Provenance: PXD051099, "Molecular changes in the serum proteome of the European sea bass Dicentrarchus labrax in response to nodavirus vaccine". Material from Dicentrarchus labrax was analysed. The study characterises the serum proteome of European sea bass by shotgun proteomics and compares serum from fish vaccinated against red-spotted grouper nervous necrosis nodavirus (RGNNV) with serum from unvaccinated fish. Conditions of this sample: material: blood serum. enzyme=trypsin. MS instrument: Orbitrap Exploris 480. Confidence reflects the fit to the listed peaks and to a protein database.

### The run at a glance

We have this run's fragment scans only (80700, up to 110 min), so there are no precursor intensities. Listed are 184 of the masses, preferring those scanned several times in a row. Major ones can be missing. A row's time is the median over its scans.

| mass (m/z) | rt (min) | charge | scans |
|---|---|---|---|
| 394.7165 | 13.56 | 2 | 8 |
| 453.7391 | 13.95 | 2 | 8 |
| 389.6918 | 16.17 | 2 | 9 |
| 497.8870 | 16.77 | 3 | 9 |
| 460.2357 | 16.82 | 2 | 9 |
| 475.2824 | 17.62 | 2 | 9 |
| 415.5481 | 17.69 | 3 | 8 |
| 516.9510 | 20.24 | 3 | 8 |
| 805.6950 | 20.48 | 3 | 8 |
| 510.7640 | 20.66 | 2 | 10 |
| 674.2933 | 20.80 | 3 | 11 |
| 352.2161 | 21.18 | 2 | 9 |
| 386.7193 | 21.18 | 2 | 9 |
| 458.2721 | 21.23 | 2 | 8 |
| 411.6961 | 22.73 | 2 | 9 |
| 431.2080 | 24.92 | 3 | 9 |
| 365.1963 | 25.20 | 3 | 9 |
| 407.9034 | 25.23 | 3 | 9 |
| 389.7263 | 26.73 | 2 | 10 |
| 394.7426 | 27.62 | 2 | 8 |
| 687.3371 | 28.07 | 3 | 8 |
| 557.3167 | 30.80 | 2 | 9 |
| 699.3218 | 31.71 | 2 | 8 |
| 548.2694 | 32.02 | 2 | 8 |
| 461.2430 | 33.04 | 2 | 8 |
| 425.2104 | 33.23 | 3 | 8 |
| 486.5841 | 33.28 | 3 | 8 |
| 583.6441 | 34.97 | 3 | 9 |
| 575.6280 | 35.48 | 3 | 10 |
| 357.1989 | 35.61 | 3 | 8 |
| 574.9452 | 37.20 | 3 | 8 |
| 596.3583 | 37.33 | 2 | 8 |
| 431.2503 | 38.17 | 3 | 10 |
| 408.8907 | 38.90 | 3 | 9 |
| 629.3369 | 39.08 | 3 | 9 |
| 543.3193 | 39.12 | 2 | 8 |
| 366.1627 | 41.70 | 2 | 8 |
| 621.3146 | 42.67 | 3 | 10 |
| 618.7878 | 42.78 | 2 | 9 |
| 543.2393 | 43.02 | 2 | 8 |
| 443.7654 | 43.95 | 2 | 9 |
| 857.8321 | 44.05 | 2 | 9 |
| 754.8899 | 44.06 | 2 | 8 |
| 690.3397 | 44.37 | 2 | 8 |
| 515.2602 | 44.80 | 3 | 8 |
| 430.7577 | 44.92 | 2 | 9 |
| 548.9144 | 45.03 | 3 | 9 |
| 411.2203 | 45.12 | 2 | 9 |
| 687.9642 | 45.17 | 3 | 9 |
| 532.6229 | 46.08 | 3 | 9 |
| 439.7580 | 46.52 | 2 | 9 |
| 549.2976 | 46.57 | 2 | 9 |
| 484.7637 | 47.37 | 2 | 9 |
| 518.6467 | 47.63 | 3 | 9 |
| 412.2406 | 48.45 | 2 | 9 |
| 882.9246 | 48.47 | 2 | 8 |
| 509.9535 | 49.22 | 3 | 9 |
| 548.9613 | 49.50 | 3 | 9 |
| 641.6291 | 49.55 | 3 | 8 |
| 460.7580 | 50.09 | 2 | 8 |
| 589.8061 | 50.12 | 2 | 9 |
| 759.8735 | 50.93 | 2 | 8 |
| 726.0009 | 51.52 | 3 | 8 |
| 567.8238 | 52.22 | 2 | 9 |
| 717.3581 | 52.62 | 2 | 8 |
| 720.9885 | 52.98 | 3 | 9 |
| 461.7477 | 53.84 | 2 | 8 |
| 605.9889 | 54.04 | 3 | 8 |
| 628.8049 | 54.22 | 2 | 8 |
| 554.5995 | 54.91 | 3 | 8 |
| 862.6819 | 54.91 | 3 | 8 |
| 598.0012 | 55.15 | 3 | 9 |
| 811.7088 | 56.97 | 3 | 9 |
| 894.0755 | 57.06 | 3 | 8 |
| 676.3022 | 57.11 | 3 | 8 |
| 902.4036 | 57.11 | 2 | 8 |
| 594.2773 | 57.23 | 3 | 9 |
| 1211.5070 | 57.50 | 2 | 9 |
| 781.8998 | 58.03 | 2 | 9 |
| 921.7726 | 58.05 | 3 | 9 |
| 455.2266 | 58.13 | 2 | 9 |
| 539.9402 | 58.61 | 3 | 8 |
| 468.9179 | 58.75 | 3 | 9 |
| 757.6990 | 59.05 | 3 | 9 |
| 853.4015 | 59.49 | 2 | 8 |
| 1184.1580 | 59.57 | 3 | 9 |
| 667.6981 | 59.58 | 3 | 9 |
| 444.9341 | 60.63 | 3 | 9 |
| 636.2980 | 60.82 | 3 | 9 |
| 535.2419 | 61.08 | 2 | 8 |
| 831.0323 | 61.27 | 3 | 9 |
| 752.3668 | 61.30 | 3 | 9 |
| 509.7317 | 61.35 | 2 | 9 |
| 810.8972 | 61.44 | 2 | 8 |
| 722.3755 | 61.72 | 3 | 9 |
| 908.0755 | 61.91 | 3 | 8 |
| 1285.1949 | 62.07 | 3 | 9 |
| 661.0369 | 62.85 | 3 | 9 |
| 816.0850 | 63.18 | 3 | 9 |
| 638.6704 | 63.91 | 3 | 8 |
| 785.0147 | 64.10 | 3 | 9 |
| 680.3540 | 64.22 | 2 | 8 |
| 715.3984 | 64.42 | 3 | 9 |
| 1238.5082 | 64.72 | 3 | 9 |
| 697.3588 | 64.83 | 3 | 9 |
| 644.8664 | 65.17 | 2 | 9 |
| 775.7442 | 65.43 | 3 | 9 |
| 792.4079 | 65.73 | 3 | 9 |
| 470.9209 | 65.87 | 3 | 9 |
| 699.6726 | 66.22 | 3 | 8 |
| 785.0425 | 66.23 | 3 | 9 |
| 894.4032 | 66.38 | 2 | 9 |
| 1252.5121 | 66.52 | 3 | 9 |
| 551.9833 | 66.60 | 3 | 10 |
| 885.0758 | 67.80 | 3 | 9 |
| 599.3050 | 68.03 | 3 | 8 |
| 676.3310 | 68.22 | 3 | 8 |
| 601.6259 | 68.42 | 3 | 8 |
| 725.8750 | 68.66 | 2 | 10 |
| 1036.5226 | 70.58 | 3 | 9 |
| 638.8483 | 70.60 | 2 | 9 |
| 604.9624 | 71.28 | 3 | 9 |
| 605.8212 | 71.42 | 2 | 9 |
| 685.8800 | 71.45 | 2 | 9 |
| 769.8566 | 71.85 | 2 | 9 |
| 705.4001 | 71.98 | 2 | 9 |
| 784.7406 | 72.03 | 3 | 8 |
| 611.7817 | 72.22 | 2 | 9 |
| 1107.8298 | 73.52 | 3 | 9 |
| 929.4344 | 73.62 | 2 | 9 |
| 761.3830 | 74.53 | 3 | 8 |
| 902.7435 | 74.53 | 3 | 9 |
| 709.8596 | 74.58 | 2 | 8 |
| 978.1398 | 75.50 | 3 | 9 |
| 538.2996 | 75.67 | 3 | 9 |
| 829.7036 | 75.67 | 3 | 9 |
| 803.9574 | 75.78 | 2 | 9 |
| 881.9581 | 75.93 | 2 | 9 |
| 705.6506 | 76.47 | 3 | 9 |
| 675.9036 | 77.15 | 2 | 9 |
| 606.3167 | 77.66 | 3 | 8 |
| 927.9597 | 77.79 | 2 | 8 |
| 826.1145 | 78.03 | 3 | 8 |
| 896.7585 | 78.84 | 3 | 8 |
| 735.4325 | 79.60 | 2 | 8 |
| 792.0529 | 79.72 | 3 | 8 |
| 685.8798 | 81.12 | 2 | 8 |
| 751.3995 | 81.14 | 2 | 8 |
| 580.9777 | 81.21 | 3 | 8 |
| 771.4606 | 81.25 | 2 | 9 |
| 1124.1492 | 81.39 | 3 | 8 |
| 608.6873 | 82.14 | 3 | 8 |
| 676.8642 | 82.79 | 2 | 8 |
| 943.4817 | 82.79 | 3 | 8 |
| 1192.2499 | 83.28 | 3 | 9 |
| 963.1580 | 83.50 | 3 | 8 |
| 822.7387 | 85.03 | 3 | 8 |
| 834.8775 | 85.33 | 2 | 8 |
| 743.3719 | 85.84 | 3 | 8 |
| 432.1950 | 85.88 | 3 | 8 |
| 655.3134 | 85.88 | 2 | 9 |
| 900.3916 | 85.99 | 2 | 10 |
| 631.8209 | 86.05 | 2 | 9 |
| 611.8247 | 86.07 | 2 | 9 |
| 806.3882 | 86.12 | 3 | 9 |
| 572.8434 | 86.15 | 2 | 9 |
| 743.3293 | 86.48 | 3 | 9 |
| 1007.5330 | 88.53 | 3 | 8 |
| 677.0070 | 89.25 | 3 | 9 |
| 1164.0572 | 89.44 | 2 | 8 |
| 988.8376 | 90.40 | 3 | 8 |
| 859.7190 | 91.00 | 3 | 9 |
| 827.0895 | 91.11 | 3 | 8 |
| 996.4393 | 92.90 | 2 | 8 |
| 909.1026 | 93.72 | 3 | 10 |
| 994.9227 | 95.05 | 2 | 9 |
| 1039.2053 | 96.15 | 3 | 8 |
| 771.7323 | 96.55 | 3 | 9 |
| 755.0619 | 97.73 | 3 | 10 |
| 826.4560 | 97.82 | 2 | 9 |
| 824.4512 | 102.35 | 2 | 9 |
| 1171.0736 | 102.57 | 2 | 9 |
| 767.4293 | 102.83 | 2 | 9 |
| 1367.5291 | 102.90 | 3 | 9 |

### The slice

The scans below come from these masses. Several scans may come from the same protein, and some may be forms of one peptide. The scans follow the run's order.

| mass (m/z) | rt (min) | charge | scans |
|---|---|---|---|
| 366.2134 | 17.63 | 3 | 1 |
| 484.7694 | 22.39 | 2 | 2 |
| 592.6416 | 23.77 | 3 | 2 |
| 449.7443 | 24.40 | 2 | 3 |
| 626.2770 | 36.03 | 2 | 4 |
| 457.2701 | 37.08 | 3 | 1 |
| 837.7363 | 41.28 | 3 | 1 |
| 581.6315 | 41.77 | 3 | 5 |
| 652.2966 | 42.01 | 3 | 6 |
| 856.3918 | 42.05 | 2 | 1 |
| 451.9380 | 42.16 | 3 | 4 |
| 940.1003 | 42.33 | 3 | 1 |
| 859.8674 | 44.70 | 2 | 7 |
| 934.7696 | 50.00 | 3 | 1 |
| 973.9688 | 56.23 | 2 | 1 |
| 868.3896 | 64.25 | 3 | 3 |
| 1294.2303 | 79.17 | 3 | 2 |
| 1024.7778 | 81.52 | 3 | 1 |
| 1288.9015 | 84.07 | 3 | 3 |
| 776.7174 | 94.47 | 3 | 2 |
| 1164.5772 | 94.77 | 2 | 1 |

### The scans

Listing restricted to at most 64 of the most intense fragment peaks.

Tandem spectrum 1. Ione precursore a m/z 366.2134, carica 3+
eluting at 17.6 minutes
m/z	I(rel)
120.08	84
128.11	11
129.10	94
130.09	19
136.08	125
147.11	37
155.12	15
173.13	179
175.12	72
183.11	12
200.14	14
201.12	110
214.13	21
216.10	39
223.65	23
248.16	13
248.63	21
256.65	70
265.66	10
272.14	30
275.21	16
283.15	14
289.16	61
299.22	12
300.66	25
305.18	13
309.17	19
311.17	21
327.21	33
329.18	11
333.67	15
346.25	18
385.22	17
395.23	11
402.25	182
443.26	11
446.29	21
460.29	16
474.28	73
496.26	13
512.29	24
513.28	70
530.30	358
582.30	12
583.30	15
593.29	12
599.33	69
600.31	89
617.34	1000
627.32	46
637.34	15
Identified fragments:
| m/z | ion |
|---|---|
| 136.08 | Imm-Y |
| 129.10 | y1-H2O |
| 120.08 | Imm-F |
| 474.28 | b4 |
| 147.11 | y1 |
| 327.21 | b3 |
| 446.29 | a4 |
| 214.13 | b2 |
| 130.09 | y1-NH3 |
| 346.25 | y3 |
| 275.21 | y2 |
| 460.29 | y4 |
| 637.34 | b5 |
| 299.22 | a3 |
| 443.26 | y4-NH3 |
Potential peptides:
* GRIFYNAKK	strong
Source protein: Beta-2-glycoprotein 1 (LOC127354283, A0A8C4HII0)

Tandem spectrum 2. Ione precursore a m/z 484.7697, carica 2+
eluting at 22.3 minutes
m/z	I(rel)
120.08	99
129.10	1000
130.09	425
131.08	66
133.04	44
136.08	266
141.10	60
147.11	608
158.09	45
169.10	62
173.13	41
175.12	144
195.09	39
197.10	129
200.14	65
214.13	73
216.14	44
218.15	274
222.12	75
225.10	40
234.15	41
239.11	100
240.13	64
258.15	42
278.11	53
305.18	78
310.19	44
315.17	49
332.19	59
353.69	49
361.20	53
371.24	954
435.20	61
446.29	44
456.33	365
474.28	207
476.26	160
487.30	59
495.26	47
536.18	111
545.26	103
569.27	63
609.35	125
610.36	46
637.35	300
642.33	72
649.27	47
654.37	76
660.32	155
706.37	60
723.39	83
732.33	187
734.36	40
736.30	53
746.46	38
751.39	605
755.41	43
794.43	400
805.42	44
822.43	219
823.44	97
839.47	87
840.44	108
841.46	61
Against scan 1, this peptide measures about 128.09 Da lighter. Shared peaks include that scan's b2, b4, b5 and y1. Shifted by that mass: scan 1's y3 to 218.15 (y2 here), y4 to 332.19 (y3 here).
Identified fragments:
| m/z | ion |
|---|---|
| 129.10 | y1-H2O |
| 147.11 | y1 |
| 751.39 | b6 |
| 130.09 | y1-NH3 |
| 794.43 | a7 |
| 637.35 | b5 |
| 218.15 | y2 |
| 136.08 | Imm-Y |
| 822.43 | b7 |
| 474.28 | b4 |
| 197.10 | b2-NH3 |
| 609.35 | a5 |
| 120.08 | Imm-F |
| 723.39 | a6 |
| 214.13 | b2 |
| 642.33 | y5 |
| 200.14 | y2-H2O |
| 332.19 | y3 |
| 315.17 | y3-NH3 |
| 495.26 | y4 |
| 446.29 | a4 |
| 310.19 | b3-NH3 |
| 755.41 | y6 |
| 734.36 | b6-NH3 |
Potential peptides:
* GRIFYNAK	very strong
Source protein: Beta-2-glycoprotein 1 (LOC127354283, A0A8C4HII0)

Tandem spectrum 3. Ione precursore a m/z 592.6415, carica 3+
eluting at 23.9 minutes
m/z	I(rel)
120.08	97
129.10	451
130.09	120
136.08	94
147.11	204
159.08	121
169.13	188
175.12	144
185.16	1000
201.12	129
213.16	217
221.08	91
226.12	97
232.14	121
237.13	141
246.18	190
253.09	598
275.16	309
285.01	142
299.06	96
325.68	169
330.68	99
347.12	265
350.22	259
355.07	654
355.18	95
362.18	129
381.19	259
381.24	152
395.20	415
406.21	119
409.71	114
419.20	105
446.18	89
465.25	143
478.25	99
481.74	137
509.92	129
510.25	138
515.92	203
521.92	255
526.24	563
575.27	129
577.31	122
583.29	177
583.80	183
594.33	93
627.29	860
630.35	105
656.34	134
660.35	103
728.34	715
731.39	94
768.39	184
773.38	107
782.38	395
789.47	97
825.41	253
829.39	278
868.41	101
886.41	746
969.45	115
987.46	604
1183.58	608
Identified fragments:
| m/z | ion |
|---|---|
| 185.16 | a2 |
| 627.29 | y5 |
| 886.41 | y8 |
| 728.34 | y6 |
| 1183.58 | y11 |
| 987.46 | y9 |
| 253.09 | internal-HD |
| 526.24 | y4 |
| 395.20 | y3 |
| 782.38 | y14(2+) |
| 829.39 | y7 |
| 381.19 | internal-HDK |
| 350.22 | b3 |
| 521.92 | y14(3+) |
| 213.16 | b2 |
| 175.12 | y1 |
| 465.25 | b4 |
| 237.13 | internal-VH |
| 656.34 | y12(2+) |
| 201.12 | internal-VT |
| 232.14 | y2 |
| 159.08 | internal-TG |
| 969.45 | y9-H2O |
| 773.38 | y14-H2O(2+) |
| 789.47 | b7 |
| 136.08 | Imm-Y |
Potential peptides:
* IVHDKPVTGTTTMYGR	very strong
Source protein: Beta-2-glycoprotein 1 (LOC127354283, A0A8C4HII0)

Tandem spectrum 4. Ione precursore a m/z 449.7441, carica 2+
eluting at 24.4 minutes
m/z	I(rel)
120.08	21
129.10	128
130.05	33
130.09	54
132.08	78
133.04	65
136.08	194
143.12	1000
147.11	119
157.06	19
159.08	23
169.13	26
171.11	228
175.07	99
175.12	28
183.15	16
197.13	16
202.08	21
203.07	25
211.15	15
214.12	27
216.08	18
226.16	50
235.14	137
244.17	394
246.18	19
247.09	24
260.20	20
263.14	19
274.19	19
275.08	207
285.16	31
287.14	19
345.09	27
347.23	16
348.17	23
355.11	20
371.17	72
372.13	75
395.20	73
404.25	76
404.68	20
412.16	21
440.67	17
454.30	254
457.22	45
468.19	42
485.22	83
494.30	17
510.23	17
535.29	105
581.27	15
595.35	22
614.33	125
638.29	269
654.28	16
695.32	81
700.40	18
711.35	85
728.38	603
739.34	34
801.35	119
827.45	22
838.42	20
Identified fragments:
| m/z | ion |
|---|---|
| 143.12 | a2 |
| 728.38 | y6 |
| 244.17 | y2 |
| 454.30 | y4 |
| 171.11 | b2 |
| 275.08 | internal-NC(cam) |
| 129.10 | y1-H2O |
| 614.33 | y5 |
| 147.11 | y1 |
| 711.35 | y6-NH3 |
| 485.22 | internal-NC(cam)PL |
| 372.13 | internal-NC(cam)P |
| 371.17 | internal-C(cam)PL |
| 133.04 | Imm-C(cam) |
| 130.09 | y1-NH3 |
| 226.16 | y2-H2O |
| 285.16 | b3 |
| 214.12 | internal-VN |
| 247.09 | internal-NC(cam)-CO |
| 827.45 | y7 |
| 183.15 | internal-PL-CO |
| 211.15 | internal-PL |
Potential peptides:
* AVNC(cam)PLPK	very strong
Source protein: Beta-2-glycoprotein 1 (LOC127354283, A0A8C4HII0)
Likely also present: DSC(cam)MGSLK [z=2] - b2 203.07, y2 260.20, y3 347.23, y4 404.25, y5 535.29, y6 695.32

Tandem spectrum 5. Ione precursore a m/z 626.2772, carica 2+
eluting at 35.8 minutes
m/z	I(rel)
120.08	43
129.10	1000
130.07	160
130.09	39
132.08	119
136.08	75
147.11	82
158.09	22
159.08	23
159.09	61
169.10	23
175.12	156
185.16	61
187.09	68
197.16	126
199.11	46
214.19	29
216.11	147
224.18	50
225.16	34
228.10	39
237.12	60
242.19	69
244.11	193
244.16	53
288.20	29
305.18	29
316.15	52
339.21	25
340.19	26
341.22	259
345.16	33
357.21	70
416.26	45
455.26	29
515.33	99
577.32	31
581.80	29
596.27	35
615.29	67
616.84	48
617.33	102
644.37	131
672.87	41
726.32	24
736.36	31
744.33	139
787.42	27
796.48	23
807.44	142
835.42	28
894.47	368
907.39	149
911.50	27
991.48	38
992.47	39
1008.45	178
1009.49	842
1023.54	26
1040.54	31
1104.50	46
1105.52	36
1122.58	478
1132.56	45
Identified fragments:
| m/z | ion |
|---|---|
| 129.10 | y1-H2O |
| 341.22 | y3 |
| 244.11 | b2 |
| 1008.45 | y8 |
| 907.39 | y7 |
| 216.11 | a2 |
| 744.33 | y6 |
| 147.11 | y1 |
| 136.08 | Imm-Y |
| 615.29 | y5 |
| 159.09 | Imm-W |
| 244.16 | y2 |
| 130.09 | y1-NH3 |
| 345.16 | b3 |
| 455.26 | y4 |
| 726.32 | y6-H2O |
Potential peptides:
* GWTYEC(cam)NPPK	very strong
Source protein: Beta-2-glycoprotein 1 (LOC127354283, A0A8C4HII0)

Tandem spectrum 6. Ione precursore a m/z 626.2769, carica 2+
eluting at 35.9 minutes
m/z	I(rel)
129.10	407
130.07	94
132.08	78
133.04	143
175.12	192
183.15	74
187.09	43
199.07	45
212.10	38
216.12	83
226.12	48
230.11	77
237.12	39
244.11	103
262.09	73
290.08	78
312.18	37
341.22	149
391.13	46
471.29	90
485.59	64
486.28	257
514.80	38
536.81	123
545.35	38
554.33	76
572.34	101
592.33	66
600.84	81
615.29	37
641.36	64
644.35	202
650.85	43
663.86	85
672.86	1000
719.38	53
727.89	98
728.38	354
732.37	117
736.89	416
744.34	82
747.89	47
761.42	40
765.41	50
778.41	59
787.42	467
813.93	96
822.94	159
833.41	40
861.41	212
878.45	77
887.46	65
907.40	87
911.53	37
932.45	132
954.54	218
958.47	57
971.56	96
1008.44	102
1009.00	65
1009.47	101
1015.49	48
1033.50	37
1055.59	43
Same precursor as scan 5 and at about the same time. The peaks in common include that scan's b2, y3, y5, y6, y7 and y8.
Identified fragments:
| m/z | ion |
|---|---|
| 129.10 | y1-H2O |
| 341.22 | y3 |
| 133.04 | Imm-C(cam) |
| 244.11 | b2 |
| 1008.44 | y8 |
| 907.40 | y7 |
| 744.34 | y6 |
| 615.29 | y5 |
Potential peptides:
* GWTYEC(cam)NPPK	strong
Source protein: Beta-2-glycoprotein 1 (LOC127354283, A0A8C4HII0)

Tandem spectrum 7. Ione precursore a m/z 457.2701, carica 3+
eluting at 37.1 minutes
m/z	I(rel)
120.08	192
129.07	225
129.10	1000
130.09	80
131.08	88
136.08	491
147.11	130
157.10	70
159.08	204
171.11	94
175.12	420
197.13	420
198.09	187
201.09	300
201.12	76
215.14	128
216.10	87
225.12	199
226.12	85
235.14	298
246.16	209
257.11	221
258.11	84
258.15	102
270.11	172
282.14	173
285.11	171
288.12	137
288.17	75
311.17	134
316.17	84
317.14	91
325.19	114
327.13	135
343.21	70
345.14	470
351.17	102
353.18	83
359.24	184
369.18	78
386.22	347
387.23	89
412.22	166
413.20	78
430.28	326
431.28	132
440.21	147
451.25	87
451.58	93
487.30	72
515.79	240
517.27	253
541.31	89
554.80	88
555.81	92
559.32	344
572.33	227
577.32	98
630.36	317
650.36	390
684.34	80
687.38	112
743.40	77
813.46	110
Identified fragments:
| m/z | ion |
|---|---|
| 175.12 | y1 |
| 386.22 | y3 |
| 813.46 | y7 |
| 555.81 | y9-H2O(2+) |
| 743.40 | b6 |
Potential peptides:
* KLW(ox)IADLKPNR	very weak
Source protein: Beta-2-glycoprotein 1 (LOC127354283, A0A8C4HII0), if the peptide is right

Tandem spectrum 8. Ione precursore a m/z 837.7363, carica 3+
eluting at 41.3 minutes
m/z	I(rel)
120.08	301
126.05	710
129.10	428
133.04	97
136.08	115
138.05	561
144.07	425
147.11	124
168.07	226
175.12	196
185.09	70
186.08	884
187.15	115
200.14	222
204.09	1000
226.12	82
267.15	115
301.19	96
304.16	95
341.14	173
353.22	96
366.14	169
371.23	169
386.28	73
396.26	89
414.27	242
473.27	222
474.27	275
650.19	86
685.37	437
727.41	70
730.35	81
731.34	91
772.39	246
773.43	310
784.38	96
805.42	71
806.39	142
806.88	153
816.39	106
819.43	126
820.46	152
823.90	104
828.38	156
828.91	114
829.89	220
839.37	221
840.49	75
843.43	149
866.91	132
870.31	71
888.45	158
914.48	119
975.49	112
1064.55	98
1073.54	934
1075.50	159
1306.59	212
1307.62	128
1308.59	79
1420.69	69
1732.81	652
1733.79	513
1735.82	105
Identified fragments:
| m/z | ion |
|---|---|
| 204.09 | oxonium HexNAc |
| 1073.54 | Y0(2+) |
| 186.08 | oxonium HexNAc-H2O |
| 1732.81 | y17 |
| 138.05 | oxonium HexNAc fragment |
| 685.37 | y7 |
| 144.07 | oxonium HexNAc fragment |
| 772.39 | y8 |
| 414.27 | b4 |
| 168.07 | oxonium HexNAc-2H2O |
| 200.14 | b2 |
| 1306.59 | y13 |
| 175.12 | y1 |
| 366.14 | oxonium HexHexNAc |
| 843.43 | y9 |
| 866.91 | y17(2+) |
| 914.48 | y10 |
| 133.04 | Imm-C(cam) |
| 301.19 | b3 |
| 396.26 | b4-H2O |
| 840.49 | b8 |
| 727.41 | b7 |
| 185.09 | internal-PS |
Potential peptides:
* AKTLPSEITMC(cam)AASPSASPAR and O-linked sugar of composition HexNAc1Hex1 (+365.132 Da), position not fixed by the fragments	strong
Source protein: Beta-2-glycoprotein 1 (LOC127354283, A0A8C4HII0)

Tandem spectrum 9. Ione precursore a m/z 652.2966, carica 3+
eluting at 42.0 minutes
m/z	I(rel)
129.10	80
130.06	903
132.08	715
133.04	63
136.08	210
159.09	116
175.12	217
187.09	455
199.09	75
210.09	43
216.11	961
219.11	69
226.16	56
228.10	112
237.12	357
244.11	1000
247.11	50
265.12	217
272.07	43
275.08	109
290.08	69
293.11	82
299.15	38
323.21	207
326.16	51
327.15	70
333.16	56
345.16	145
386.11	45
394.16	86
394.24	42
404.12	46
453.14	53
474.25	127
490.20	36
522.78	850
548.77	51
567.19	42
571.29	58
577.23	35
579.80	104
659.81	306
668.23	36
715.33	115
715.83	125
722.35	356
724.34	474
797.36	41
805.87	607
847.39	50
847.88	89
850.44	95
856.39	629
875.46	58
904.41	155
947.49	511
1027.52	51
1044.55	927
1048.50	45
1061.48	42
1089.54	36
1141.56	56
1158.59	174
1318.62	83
Against scan 5, this peptide measures about 703.33 Da heavier. Recurring here: that scan's b2 and b3. Moved by the same mass: that scan's y1 to 850.44 (y7 here), y2 to 947.49 (y8 here), y3 to 1044.55 (y9 here), y4 to 1158.59 (y10 here), y5 to 1318.62 (y11 here).
Identified fragments:
| m/z | ion |
|---|---|
| 244.11 | b2 |
| 216.11 | a2 |
| 1044.55 | y9 |
| 522.78 | y9(2+) |
| 856.39 | y14(2+) |
| 805.87 | y13(2+) |
| 947.49 | y8 |
| 724.34 | y12(2+) |
| 237.12 | internal-TY-CO |
| 722.35 | y6 |
| 659.81 | y11(2+) |
| 265.12 | internal-TY |
| 175.12 | y1 |
| 136.08 | Imm-Y |
| 323.21 | internal-PPK |
| 1158.59 | y10 |
| 345.16 | b3 |
| 474.25 | y8(2+) |
| 715.83 | y12-H2O(2+) isotope |
| 159.09 | Imm-W |
| 715.33 | y12-H2O(2+) |
| 275.08 | internal-C(cam)N |
| 579.80 | y10(2+) |
| 850.44 | y7 |
| 847.88 | y14-NH3(2+) |
| 394.16 | internal-TYE |
| 1318.62 | y11 |
| 293.11 | internal-YE |
| 327.15 | b3-H2O |
| 290.08 | internal-EC(cam) |
| 133.04 | Imm-C(cam) |
| 571.29 | y10-NH3(2+) |
| 1141.56 | y10-NH3 |
| 226.16 | internal-PK |
| 453.14 | internal-YEC(cam) |
| 1027.52 | y9-NH3 |
| 326.16 | y5(2+) |
| 847.39 | y14-H2O(2+) |
| 404.12 | internal-EC(cam)N |
| 386.11 | internal-EC(cam)N-H2O |
| 272.07 | internal-EC(cam)-H2O |
| 394.24 | internal-PPKA |
| 567.19 | internal-YEC(cam)N |
Potential peptides:
* GWTYEC(cam)NPPKAPSYER	very strong
Source protein: Beta-2-glycoprotein 1 (LOC127354283, A0A8C4HII0)

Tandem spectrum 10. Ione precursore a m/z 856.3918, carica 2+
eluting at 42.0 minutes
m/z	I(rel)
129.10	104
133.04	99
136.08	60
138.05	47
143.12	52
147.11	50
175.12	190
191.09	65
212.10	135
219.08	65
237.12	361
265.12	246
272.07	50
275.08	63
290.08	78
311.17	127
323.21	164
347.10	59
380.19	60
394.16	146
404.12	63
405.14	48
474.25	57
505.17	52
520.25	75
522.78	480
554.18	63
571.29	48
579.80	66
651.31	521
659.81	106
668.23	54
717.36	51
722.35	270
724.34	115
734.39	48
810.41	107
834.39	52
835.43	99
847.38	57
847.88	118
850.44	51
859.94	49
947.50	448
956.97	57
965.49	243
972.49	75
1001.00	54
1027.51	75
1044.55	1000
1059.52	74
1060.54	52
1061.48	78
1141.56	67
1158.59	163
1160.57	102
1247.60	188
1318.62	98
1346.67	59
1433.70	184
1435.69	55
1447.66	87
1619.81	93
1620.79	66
Compared with scan 9, the neutral mass is about 243.10 Da lighter. Shared peaks include that scan's y8(2+), y9, y9(2+), y10, y10(2+), y11, y11(2+) and y12(2+).
Identified fragments:
| m/z | ion |
|---|---|
| 1044.55 | y9 |
| 651.31 | y5 |
| 522.78 | y9(2+) |
| 947.50 | y8 |
| 237.12 | a2 |
| 722.35 | y6 |
| 265.12 | b2 |
| 175.12 | y1 |
| 323.21 | internal-PPK |
| 1158.59 | y10 |
| 394.16 | b3 |
| 212.10 | internal-NP |
| 847.88 | precursor-NH3(2+) |
| 724.34 | y12(2+) |
| 659.81 | y11(2+) |
| 133.04 | Imm-C(cam) |
| 1318.62 | y11 |
| 1447.66 | y12 |
| 1061.48 | b9 |
| 290.08 | internal-EC(cam) |
| 1027.51 | y9-NH3 |
| 1141.56 | y10-NH3 |
| 579.80 | y10(2+) |
| 275.08 | internal-C(cam)N |
| 404.12 | internal-EC(cam)N |
| 136.08 | Imm-Y |
| 474.25 | y8(2+) |
| 847.38 | precursor-H2O(2+) |
| 668.23 | b5 |
| 850.44 | y7 |
| 272.07 | internal-EC(cam)-H2O |
| 571.29 | y10-NH3(2+) |
Potential peptides:
* TYEC(cam)NPPKAPSYER	very strong
Source protein: Beta-2-glycoprotein 1 (LOC127354283, A0A8C4HII0)

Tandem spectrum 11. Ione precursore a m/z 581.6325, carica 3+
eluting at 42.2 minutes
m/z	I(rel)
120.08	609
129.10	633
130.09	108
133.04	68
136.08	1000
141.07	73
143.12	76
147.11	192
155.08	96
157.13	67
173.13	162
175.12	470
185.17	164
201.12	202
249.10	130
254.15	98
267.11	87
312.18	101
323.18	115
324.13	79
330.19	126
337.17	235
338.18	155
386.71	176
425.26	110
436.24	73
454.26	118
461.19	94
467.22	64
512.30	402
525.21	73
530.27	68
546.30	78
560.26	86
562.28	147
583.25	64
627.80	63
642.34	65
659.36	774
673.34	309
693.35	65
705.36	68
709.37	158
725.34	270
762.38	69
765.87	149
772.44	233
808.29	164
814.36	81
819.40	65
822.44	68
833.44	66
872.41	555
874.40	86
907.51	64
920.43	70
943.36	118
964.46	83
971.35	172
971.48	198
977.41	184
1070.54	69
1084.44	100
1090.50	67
Identified fragments:
| m/z | ion |
|---|---|
| 136.08 | Imm-Y |
| 120.08 | Imm-F |
| 872.41 | y6 |
| 175.12 | y1 |
| 673.34 | b6 |
| 725.34 | y5 |
| 337.17 | b6(2+) |
| 971.48 | y7 |
| 386.71 | b7(2+) |
| 185.17 | a2 |
| 765.87 | y12(2+) |
| 562.28 | y4 |
| 249.10 | internal-EH-H2O |
| 461.19 | internal-HGEH |
| 267.11 | internal-EH |
| 324.13 | internal-HGE |
| 436.24 | b8(2+) |
| 1070.54 | y8 |
| 133.04 | Imm-C(cam) |
Potential peptides:
* VLHGEHVVFYC(cam)LNR	very strong
Source protein: Beta-2-glycoprotein 1 (LOC127354283, A0A8C4HII0)

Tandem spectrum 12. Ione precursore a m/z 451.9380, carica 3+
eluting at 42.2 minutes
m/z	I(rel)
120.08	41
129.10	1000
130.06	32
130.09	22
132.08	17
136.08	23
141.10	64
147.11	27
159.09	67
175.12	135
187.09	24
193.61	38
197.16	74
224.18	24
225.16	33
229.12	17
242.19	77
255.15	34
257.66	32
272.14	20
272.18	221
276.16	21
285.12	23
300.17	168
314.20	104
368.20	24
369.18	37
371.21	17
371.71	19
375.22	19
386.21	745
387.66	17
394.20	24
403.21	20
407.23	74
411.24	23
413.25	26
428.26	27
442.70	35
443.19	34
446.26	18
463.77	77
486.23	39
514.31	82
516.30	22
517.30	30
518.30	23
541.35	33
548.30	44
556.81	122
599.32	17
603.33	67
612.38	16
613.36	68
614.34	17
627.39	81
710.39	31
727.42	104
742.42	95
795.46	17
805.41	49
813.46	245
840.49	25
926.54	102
Identified fragments:
| m/z | ion |
|---|---|
| 386.21 | y3 |
| 813.46 | y7 |
| 272.18 | internal-LW-CO |
| 300.17 | internal-LW |
| 175.12 | y1 |
| 556.81 | y9(2+) |
| 314.20 | y5(2+) |
| 727.42 | b6 |
| 926.54 | y8 |
| 742.42 | y6 |
| 514.31 | y4 |
| 627.39 | y5 |
| 463.77 | y8(2+) |
| 242.19 | b2 |
| 407.23 | y7(2+) |
| 613.36 | y10(2+) |
| 159.09 | Imm-W |
| 548.30 | y9-NH3(2+) |
| 486.23 | internal-WIAD |
| 193.61 | y3(2+) |
| 369.18 | y3-NH3 |
| 225.16 | b2-NH3 |
| 541.35 | b4 |
| 257.66 | y4(2+) |
| 710.39 | b6-NH3 |
| 428.26 | b3 |
| 840.49 | b7 |
| 224.18 | b2-H2O |
| 368.20 | y3-H2O |
| 411.24 | b3-NH3 |
| 272.14 | y2-NH3 |
| 371.71 | y6(2+) |
| 446.26 | precursor-NH3(3+) |
| 371.21 | internal-WIA |
| 229.12 | internal-DL |
| 612.38 | b5 |
Potential peptides:
* KLWIADLKPNR	very strong
Source protein: Beta-2-glycoprotein 1 (LOC127354283, A0A8C4HII0)

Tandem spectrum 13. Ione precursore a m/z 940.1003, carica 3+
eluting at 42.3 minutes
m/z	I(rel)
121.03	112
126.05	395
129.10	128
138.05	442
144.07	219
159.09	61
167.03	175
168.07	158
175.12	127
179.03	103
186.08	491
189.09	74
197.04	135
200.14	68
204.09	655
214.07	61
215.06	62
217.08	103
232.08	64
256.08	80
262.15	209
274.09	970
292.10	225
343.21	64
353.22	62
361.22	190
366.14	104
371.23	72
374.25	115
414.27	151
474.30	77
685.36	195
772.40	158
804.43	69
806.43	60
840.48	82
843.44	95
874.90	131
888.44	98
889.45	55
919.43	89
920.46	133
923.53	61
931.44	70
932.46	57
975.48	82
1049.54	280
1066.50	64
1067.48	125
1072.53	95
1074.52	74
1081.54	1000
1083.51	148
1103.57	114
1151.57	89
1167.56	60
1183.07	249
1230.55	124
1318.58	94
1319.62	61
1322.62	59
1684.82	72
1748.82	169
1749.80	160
Identified fragments:
| m/z | ion |
|---|---|
| 1081.54 | Y0(2+) |
| 274.09 | oxonium NeuAc-H2O |
| 204.09 | oxonium HexNAc |
| 186.08 | oxonium HexNAc-H2O |
| 138.05 | oxonium HexNAc fragment |
| 1183.07 | Y1(2+) |
| 292.10 | oxonium NeuAc |
| 144.07 | oxonium HexNAc fragment |
| 685.36 | y7 |
| 1748.82 | y17 |
| 168.07 | oxonium HexNAc-2H2O |
| 772.40 | y8 |
| 414.27 | b4 |
| 874.90 | y17(2+) |
| 175.12 | y1 |
| 366.14 | oxonium HexHexNAc |
| 217.08 | internal-SE |
| 843.44 | y9 |
| 840.48 | b8 |
| 189.09 | internal-SE-CO |
| 1074.52 | y11 |
| 931.44 | y18(2+) |
| 200.14 | b2 |
| 343.21 | y3 |
| 923.53 | b9-H2O |
| 1319.62 | b12 |
Potential peptides:
* AKTLPSEITM(ox)C(cam)AASPSASPAR + O-linked sugar of composition HexNAc1Hex1NeuAc1 (+656.228 Da) (site open)	strong
Source protein: Beta-2-glycoprotein 1 (LOC127354283, A0A8C4HII0)

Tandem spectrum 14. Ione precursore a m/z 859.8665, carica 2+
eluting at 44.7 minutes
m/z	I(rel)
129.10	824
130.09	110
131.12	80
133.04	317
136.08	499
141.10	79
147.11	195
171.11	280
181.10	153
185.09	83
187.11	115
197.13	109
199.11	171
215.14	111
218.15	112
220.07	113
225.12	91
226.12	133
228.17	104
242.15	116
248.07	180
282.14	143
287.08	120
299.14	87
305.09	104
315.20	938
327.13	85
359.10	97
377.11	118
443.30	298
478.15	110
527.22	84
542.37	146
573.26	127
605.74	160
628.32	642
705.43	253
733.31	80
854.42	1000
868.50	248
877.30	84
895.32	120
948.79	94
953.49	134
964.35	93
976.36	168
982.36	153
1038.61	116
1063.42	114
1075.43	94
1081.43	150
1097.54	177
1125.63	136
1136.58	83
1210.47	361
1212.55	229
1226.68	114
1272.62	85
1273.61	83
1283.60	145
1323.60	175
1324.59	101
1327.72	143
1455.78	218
Identified fragments:
| m/z | ion |
|---|---|
| 854.42 | y7 |
| 628.32 | y5 |
| 133.04 | Imm-C(cam) |
| 1097.54 | y10 |
| 1283.60 | y12 |
| 953.49 | y8 |
| 287.08 | b3-H2O |
| 305.09 | b3 |
Potential peptides:
* GSC(cam)MADGSVPEPPVC(cam)R	strong
Source protein: Beta-2-glycoprotein 1 (LOC127354283, A0A8C4HII0)

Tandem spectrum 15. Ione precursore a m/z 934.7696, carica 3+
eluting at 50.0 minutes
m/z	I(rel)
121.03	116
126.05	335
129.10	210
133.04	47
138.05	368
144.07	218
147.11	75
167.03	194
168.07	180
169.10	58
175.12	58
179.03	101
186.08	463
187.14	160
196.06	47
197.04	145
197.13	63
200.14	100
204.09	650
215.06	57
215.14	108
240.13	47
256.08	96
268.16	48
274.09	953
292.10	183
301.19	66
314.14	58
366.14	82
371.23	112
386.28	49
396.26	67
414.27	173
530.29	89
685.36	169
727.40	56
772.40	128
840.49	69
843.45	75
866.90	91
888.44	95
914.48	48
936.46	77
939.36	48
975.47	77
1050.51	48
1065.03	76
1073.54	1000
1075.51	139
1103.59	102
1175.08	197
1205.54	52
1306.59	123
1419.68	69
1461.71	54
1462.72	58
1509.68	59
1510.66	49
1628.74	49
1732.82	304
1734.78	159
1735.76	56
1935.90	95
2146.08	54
Identified fragments:
| m/z | ion |
|---|---|
| 1073.54 | Y0(2+) |
| 274.09 | oxonium NeuAc-H2O |
| 204.09 | oxonium HexNAc |
| 186.08 | oxonium HexNAc-H2O |
| 138.05 | oxonium HexNAc fragment |
| 1732.82 | y17 |
| 144.07 | oxonium HexNAc fragment |
| 1175.08 | Y1(2+) |
| 292.10 | oxonium NeuAc |
| 168.07 | oxonium HexNAc-2H2O |
| 414.27 | b4 |
| 685.36 | y7 |
| 187.14 | internal-TL-CO |
| 772.40 | y8 |
| 1306.59 | y13 |
| 215.14 | internal-TL |
| 200.14 | b2 |
| 866.90 | y17(2+) |
| 366.14 | oxonium HexHexNAc |
| 840.49 | b8 |
| 1419.68 | y14 |
| 396.26 | b4-H2O |
| 301.19 | b3 |
| 197.13 | internal-TL-H2O |
| 1462.72 | b14 isotope |
| 169.10 | internal-PA |
| 175.12 | y1 |
| 727.40 | b7 |
| 1461.71 | b14 |
| 2146.08 | Y0 |
| 1205.54 | y12 |
| 386.28 | a4 |
| 133.04 | Imm-C(cam) |
Potential peptides:
* AKTLPSEITMC(cam)AASPSASPAR plus O-linked sugar of composition HexNAc1Hex1NeuAc1 (+656.228 Da), site not determined	strong
Source protein: Beta-2-glycoprotein 1 (LOC127354283, A0A8C4HII0)

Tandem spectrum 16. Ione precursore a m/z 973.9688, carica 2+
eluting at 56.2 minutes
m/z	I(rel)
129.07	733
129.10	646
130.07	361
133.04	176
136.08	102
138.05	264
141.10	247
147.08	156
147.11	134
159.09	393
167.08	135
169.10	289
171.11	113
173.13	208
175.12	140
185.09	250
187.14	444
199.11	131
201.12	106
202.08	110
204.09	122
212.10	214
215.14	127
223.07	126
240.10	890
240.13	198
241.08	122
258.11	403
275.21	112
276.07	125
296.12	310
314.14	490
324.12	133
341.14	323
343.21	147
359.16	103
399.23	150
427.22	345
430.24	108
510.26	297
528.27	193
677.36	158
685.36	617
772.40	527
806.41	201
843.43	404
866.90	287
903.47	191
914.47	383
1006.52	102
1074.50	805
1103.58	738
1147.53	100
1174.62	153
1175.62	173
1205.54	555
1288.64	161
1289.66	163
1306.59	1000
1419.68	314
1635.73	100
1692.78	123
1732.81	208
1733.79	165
Identified fragments:
| m/z | ion |
|---|---|
| 1306.59 | y13 |
| 1074.50 | y11 |
| 685.36 | y7 |
| 1205.54 | y12 |
| 772.40 | y8 |
| 314.14 | internal-PSE |
| 187.14 | a2 |
| 843.43 | y9 |
| 914.47 | y10 |
| 427.22 | internal-LPSE |
| 1419.68 | y14 |
| 296.12 | internal-PSE-H2O |
| 510.26 | b5-H2O |
| 866.90 | y17(2+) |
| 1732.81 | y17 |
| 528.27 | b5 |
| 133.04 | Imm-C(cam) |
| 399.23 | b4 |
| 343.21 | y3 |
| 175.12 | y1 |
| 215.14 | b2 |
| 430.24 | y4 |
Potential peptides:
* TLPSEITMC(cam)AASPSASPAR	very strong
Source protein: Beta-2-glycoprotein 1 (LOC127354283, A0A8C4HII0)

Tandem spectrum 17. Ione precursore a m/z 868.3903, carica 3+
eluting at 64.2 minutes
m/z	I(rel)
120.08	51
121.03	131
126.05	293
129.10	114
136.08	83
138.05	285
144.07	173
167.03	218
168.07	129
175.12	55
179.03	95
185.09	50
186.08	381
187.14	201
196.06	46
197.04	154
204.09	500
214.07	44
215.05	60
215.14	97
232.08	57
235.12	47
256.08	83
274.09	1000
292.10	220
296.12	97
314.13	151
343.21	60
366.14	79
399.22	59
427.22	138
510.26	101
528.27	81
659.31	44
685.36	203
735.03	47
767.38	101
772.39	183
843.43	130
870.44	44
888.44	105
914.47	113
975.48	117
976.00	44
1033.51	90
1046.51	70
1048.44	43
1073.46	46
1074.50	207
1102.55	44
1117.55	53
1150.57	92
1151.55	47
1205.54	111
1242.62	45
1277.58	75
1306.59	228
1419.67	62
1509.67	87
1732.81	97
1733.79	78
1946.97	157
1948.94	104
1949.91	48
Identified fragments: no ion series assigned
Potential peptides: not identified

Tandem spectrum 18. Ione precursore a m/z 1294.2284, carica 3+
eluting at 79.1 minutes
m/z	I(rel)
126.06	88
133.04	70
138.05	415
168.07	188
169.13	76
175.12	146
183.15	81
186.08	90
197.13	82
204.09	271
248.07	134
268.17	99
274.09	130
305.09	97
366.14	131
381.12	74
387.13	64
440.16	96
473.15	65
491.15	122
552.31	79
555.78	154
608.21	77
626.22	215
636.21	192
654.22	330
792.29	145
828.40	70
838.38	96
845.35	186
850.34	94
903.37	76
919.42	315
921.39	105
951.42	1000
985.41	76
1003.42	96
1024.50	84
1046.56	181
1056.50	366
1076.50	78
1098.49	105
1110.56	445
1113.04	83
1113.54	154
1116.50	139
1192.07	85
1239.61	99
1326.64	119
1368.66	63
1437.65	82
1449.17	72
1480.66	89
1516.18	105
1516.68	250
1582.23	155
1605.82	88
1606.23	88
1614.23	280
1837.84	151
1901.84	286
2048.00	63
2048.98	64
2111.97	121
Identified fragments:
| m/z | ion |
|---|---|
| 951.42 | y15(2+) |
| 1110.56 | y9 |
| 1056.50 | y17(2+) |
| 654.22 | b6 |
| 919.42 | y15-CH4SO(2+) |
| 1901.84 | y15 |
| 1614.23 | y28(2+) |
| 1516.68 | y26(2+) isotope |
| 626.22 | a6 |
| 636.21 | b6-H2O |
| 1046.56 | y9-CH4SO |
| 1582.23 | y28-CH4SO(2+) |
| 555.78 | y9(2+) |
| 1113.54 | y18(2+) isotope |
| 1837.84 | y15-CH4SO |
| 175.12 | y1 |
| 792.29 | internal-PEC(cam)FEE |
| 248.07 | internal-SC(cam) |
| 491.15 | b5 |
| 2111.97 | y17 |
| 1516.18 | y26(2+) |
| 921.39 | b9 |
| 1239.61 | y10 |
| 268.17 | internal-PVA |
| 838.38 | y13(2+) |
| 850.34 | b8 |
| 1480.66 | y25(2+) |
| 1192.07 | y20(2+) |
| 1024.50 | y17-CH4SO(2+) |
| 1113.04 | y18(2+) |
| 197.13 | internal-PV |
| 552.31 | y4 |
| 169.13 | internal-PV-CO |
| 903.37 | b9-H2O |
| 381.12 | internal-C(cam)GY |
| 133.04 | Imm-C(cam) |
| 828.40 | y6 |
| 473.15 | b5-H2O |
| 387.13 | internal-PEC(cam) |
| 1368.66 | y11 |
Potential peptides:
* ADSC(cam)GYPVASTC(cam)NDGTLPIPEC(cam)FEEPGKM(ox)EYTLR	strong
Source protein: Beta-2-glycoprotein 1 (LOC127354283, A0A8C4HII0)

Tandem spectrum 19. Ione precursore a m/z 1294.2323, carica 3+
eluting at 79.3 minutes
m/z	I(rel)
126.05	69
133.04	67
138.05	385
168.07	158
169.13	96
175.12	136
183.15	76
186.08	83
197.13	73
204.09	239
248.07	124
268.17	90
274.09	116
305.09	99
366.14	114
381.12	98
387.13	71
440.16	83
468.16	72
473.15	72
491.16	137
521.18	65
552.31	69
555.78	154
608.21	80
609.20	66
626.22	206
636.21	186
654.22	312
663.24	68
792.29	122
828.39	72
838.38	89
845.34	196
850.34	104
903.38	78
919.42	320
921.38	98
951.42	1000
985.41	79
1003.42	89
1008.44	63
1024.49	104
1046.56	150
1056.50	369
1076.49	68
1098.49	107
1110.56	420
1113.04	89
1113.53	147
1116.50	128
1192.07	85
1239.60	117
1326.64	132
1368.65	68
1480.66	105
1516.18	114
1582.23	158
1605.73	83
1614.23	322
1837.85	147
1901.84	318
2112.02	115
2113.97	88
The same precursor as scan 18 and at about the same time. The peaks in common include that scan's y15, y15(2+), y17(2+), y18(2+), y20(2+), y25(2+), y26(2+) and y28(2+).
Identified fragments:
| m/z | ion |
|---|---|
| 951.42 | y15(2+) |
| 1110.56 | y9 |
| 1056.50 | y17(2+) |
| 1614.23 | y28(2+) |
| 919.42 | y15-CH4SO(2+) |
| 1901.84 | y15 |
| 654.22 | b6 |
| 626.22 | a6 |
| 636.21 | b6-H2O |
| 1582.23 | y28-CH4SO(2+) |
| 555.78 | y9(2+) |
| 1046.56 | y9-CH4SO |
| 1837.85 | y15-CH4SO |
| 1113.53 | y18(2+) isotope |
| 491.16 | b5 |
| 175.12 | y1 |
| 248.07 | internal-SC(cam) |
| 792.29 | internal-PEC(cam)FEE |
| 1239.60 | y10 |
| 1516.18 | y26(2+) |
| 1480.66 | y25(2+) |
| 1024.49 | y17-CH4SO(2+) |
| 850.34 | b8 |
| 381.12 | internal-C(cam)GY |
| 921.38 | b9 |
| 169.13 | internal-PV-CO |
| 268.17 | internal-PVA |
| 838.38 | y13(2+) |
| 1113.04 | y18(2+) |
| 1192.07 | y20(2+) |
| 1605.73 | y28-NH3(2+) |
| 197.13 | internal-PV |
| 473.15 | b5-H2O |
| 828.39 | y6 |
| 468.16 | internal-SC(cam)GY |
| 387.13 | internal-PEC(cam) |
| 552.31 | y4 |
| 663.24 | internal-PEC(cam)FE |
| 1368.65 | y11 |
| 133.04 | Imm-C(cam) |
Potential peptides:
* ADSC(cam)GYPVASTC(cam)NDGTLPIPEC(cam)FEEPGKM(ox)EYTLR	strong
Source protein: Beta-2-glycoprotein 1 (LOC127354283, A0A8C4HII0)

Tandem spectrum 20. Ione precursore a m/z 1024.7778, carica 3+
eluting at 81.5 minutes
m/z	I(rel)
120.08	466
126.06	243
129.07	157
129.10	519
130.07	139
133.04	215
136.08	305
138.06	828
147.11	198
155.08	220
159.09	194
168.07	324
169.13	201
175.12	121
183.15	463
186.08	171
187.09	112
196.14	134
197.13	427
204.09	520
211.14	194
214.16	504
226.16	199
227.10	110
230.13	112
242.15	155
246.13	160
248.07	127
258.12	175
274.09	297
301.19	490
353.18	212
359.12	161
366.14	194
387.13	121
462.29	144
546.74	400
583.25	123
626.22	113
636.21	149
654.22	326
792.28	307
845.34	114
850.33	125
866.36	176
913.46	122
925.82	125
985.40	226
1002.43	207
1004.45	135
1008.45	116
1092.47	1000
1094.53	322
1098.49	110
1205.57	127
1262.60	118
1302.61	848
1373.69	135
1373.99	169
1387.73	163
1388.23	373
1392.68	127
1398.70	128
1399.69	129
Identified fragments:
| m/z | ion |
|---|---|
| 1092.47 | y9 |
| 1302.61 | y11 |
| 129.10 | y1-H2O |
| 301.19 | y3 |
| 120.08 | Imm-F |
| 546.74 | y9(2+) |
| 654.22 | b6 |
| 792.28 | internal-PEC(cam)FEE |
| 136.08 | Imm-Y |
| 133.04 | Imm-C(cam) |
| 147.11 | y1 |
| 866.36 | y7 |
| 636.21 | b6-H2O |
| 1205.57 | y10 |
| 850.33 | b8 |
| 387.13 | internal-PEC(cam) |
Potential peptides:
* ADSC(cam)GYPVASTC(cam)NDGTLPIPEC(cam)FEEPGK with an M+1 precursor	strong
Source protein: Beta-2-glycoprotein 1 (LOC127354283, A0A8C4HII0)

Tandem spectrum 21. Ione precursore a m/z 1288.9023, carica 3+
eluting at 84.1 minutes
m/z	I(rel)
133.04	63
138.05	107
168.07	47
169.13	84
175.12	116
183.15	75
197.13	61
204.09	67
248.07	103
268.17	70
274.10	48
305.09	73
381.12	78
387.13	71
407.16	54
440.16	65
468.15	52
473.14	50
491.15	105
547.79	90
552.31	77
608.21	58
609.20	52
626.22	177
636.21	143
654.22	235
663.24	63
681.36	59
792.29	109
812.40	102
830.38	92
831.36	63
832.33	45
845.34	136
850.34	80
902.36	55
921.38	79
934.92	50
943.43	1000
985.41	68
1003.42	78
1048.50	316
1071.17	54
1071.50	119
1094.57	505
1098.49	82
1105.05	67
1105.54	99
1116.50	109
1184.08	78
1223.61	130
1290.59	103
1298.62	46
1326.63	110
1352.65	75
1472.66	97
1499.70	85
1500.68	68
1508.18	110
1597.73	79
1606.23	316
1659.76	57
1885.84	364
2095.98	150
Compared with scan 18, this peptide measures about 15.98 Da lighter. Shared peaks include that scan's b5, b6, b8, b9, y1 and y4. Shifted by that mass, divided by the ion's charge: scan 18's y6 to 812.40, y9 to 1094.57, y9(2+) to 547.79, y10 to 1223.61, y11 to 1352.65.
Identified fragments:
| m/z | ion |
|---|---|
| 943.43 | y15(2+) |
| 1094.57 | y9 |
| 1885.84 | y15 |
| 1606.23 | y28(2+) |
| 1048.50 | y17(2+) |
| 654.22 | b6 |
| 626.22 | a6 |
| 2095.98 | y17 |
| 636.21 | b6-H2O |
| 1223.61 | y10 |
| 175.12 | y1 |
| 1508.18 | y26(2+) |
| 792.29 | internal-PEC(cam)FEE |
| 491.15 | b5 |
| 248.07 | internal-SC(cam) |
| 812.40 | y6 |
| 1472.66 | y25(2+) |
| 830.38 | y13(2+) |
| 547.79 | y9(2+) |
| 169.13 | internal-PV-CO |
| 850.34 | b8 |
| 921.38 | b9 |
| 1597.73 | y28-NH3(2+) |
| 381.12 | internal-C(cam)GY |
| 1184.08 | y20(2+) |
| 552.31 | y4 |
| 1352.65 | y11 |
| 387.13 | internal-PEC(cam) |
| 268.17 | internal-PVA |
| 1105.05 | y18(2+) |
| 663.24 | internal-PEC(cam)FE |
| 133.04 | Imm-C(cam) |
| 197.13 | internal-PV |
| 681.36 | y5 |
| 1659.76 | y13 |
| 468.15 | internal-SC(cam)GY |
| 473.14 | b5-H2O |
| 934.92 | y15-NH3(2+) |
| 1298.62 | y22(2+) |
| 832.33 | b8-H2O |
Potential peptides:
* ADSC(cam)GYPVASTC(cam)NDGTLPIPEC(cam)FEEPGKMEYTLR	very strong
Source protein: Beta-2-glycoprotein 1 (LOC127354283, A0A8C4HII0)

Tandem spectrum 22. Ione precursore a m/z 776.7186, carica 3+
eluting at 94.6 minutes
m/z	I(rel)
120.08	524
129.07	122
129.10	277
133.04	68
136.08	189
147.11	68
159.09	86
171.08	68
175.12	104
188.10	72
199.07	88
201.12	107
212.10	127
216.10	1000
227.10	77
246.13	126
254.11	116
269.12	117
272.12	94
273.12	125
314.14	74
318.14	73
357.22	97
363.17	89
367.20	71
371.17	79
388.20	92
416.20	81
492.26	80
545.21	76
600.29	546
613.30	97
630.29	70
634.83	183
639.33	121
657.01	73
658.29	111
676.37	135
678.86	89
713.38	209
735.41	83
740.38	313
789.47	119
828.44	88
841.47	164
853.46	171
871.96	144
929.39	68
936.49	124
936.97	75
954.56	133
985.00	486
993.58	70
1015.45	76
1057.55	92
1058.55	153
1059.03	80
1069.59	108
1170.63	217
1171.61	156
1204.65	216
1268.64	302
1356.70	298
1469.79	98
Identified fragments:
| m/z | ion |
|---|---|
| 120.08 | Imm-F |
| 740.38 | y6 |
| 1268.64 | y11 |
| 1204.65 | y11-CH4SO |
| 634.83 | y11(2+) |
| 853.46 | y7 |
| 676.37 | y6-CH4SO |
| 639.33 | y5 |
| 269.12 | internal-PNG |
| 254.11 | internal-PSS-H2O |
| 658.29 | b6-H2O |
| 201.12 | a2 |
| 175.12 | y1 |
| 272.12 | internal-PSS |
| 1057.55 | y9 |
| 416.20 | internal-PNGF |
| 492.26 | y4 |
| 545.21 | b5-H2O |
| 133.04 | Imm-C(cam) |
Potential peptides:
* EVSC(cam)SIPSSIPNGFITFAVM(ox)R	strong
Source protein: Beta-2-glycoprotein 1 (LOC127354283, A0A8C4HII0)

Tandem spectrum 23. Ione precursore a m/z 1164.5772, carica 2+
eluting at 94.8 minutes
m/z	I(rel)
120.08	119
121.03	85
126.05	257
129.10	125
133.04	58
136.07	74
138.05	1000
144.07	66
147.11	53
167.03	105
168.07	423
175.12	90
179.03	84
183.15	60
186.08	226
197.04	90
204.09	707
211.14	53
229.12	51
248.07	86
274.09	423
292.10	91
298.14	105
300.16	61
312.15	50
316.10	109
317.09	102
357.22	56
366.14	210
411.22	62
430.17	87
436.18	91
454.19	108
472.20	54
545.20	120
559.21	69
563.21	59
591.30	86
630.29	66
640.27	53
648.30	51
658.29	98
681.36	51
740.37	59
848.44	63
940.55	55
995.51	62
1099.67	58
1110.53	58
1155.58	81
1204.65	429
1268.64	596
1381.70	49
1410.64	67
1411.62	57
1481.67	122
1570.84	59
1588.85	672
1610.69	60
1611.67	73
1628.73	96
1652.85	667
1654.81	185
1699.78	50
The same neutral mass as scan 22, at another charge and at about the same time. Shared peaks include that scan's y1, y6 and y11.
Identified fragments:
| m/z | ion |
|---|---|
| 1588.85 | y15-CH4SO |
| 1652.85 | y15 |
| 1268.64 | y11 |
| 1204.65 | y11-CH4SO |
| 545.20 | b5-H2O |
| 120.08 | Imm-F |
| 298.14 | b3-H2O |
| 658.29 | b6-H2O |
| 175.12 | y1 |
| 563.21 | b5 |
| 740.37 | y6 |
| 133.04 | Imm-C(cam) |
| 229.12 | b2 |
Potential peptides:
* EVSC(cam)SIPSSIPNGFITFAVM(ox)R	strong
Source protein: Beta-2-glycoprotein 1 (LOC127354283, A0A8C4HII0)

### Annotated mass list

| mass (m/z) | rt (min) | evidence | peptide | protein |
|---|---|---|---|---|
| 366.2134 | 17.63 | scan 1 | GRIFYNAKK | Beta-2-glycoprotein 1 (A0A8C4HII0) |
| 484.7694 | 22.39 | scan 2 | GRIFYNAK | Beta-2-glycoprotein 1 (A0A8C4HII0) |
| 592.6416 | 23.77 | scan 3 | IVHDKPVTGTTTMYGR | Beta-2-glycoprotein 1 (A0A8C4HII0) |
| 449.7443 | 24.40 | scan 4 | AVNC(cam)PLPK | Beta-2-glycoprotein 1 (A0A8C4HII0) |
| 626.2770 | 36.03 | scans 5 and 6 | GWTYEC(cam)NPPK | Beta-2-glycoprotein 1 (A0A8C4HII0) |
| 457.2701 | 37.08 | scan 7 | KLW(ox)IADLKPNR (only a guess) | Beta-2-glycoprotein 1 (A0A8C4HII0), if the peptide is right |
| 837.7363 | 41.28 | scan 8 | AKTLPSEITMC(cam)AASPSASPAR and O-linked sugar of composition HexNAc1Hex1 (+365.132 Da), position not fixed by the fragments | Beta-2-glycoprotein 1 (A0A8C4HII0) |
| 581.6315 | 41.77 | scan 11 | VLHGEHVVFYC(cam)LNR | Beta-2-glycoprotein 1 (A0A8C4HII0) |
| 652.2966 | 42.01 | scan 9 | GWTYEC(cam)NPPKAPSYER | Beta-2-glycoprotein 1 (A0A8C4HII0) |
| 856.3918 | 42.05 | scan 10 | TYEC(cam)NPPKAPSYER | Beta-2-glycoprotein 1 (A0A8C4HII0) |
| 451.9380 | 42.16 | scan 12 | KLWIADLKPNR | Beta-2-glycoprotein 1 (A0A8C4HII0) |
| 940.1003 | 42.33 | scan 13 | AKTLPSEITM(ox)C(cam)AASPSASPAR, carrying O-linked sugar of composition HexNAc1Hex1NeuAc1 (+656.228 Da) at an undetermined site | Beta-2-glycoprotein 1 (A0A8C4HII0) |
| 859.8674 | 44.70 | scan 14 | GSC(cam)MADGSVPEPPVC(cam)R | Beta-2-glycoprotein 1 (A0A8C4HII0) |
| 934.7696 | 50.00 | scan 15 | AKTLPSEITMC(cam)AASPSASPAR plus O-linked sugar of composition HexNAc1Hex1NeuAc1 (+656.228 Da), site not determined | Beta-2-glycoprotein 1 (A0A8C4HII0) |
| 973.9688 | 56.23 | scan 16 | TLPSEITMC(cam)AASPSASPAR | Beta-2-glycoprotein 1 (A0A8C4HII0) |
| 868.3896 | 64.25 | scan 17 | unlabelled | - |
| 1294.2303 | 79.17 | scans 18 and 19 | ADSC(cam)GYPVASTC(cam)NDGTLPIPEC(cam)FEEPGKM(ox)EYTLR | Beta-2-glycoprotein 1 (A0A8C4HII0) |
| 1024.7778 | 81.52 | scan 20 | ADSC(cam)GYPVASTC(cam)NDGTLPIPEC(cam)FEEPGK with an M+1 precursor | Beta-2-glycoprotein 1 (A0A8C4HII0) |
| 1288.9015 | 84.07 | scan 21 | ADSC(cam)GYPVASTC(cam)NDGTLPIPEC(cam)FEEPGKMEYTLR | Beta-2-glycoprotein 1 (A0A8C4HII0) |
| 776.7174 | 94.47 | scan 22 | EVSC(cam)SIPSSIPNGFITFAVM(ox)R | Beta-2-glycoprotein 1 (A0A8C4HII0) |
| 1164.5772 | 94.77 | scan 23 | EVSC(cam)SIPSSIPNGFITFAVM(ox)R | Beta-2-glycoprotein 1 (A0A8C4HII0) |

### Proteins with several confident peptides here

- Scans 1, 2, 3, 4, 5, 6, 8, 9, 10, 11, 12, 13, 14, 15, 16, 18, 19, 20, 21, 22 and 23: 15 peptides of Beta-2-glycoprotein 1 (LOC127354283, A0A8C4HII0). These scans cover residues 142-149, 156-224 and 273-360 of its 362 residues. Scan 7 may belong here too.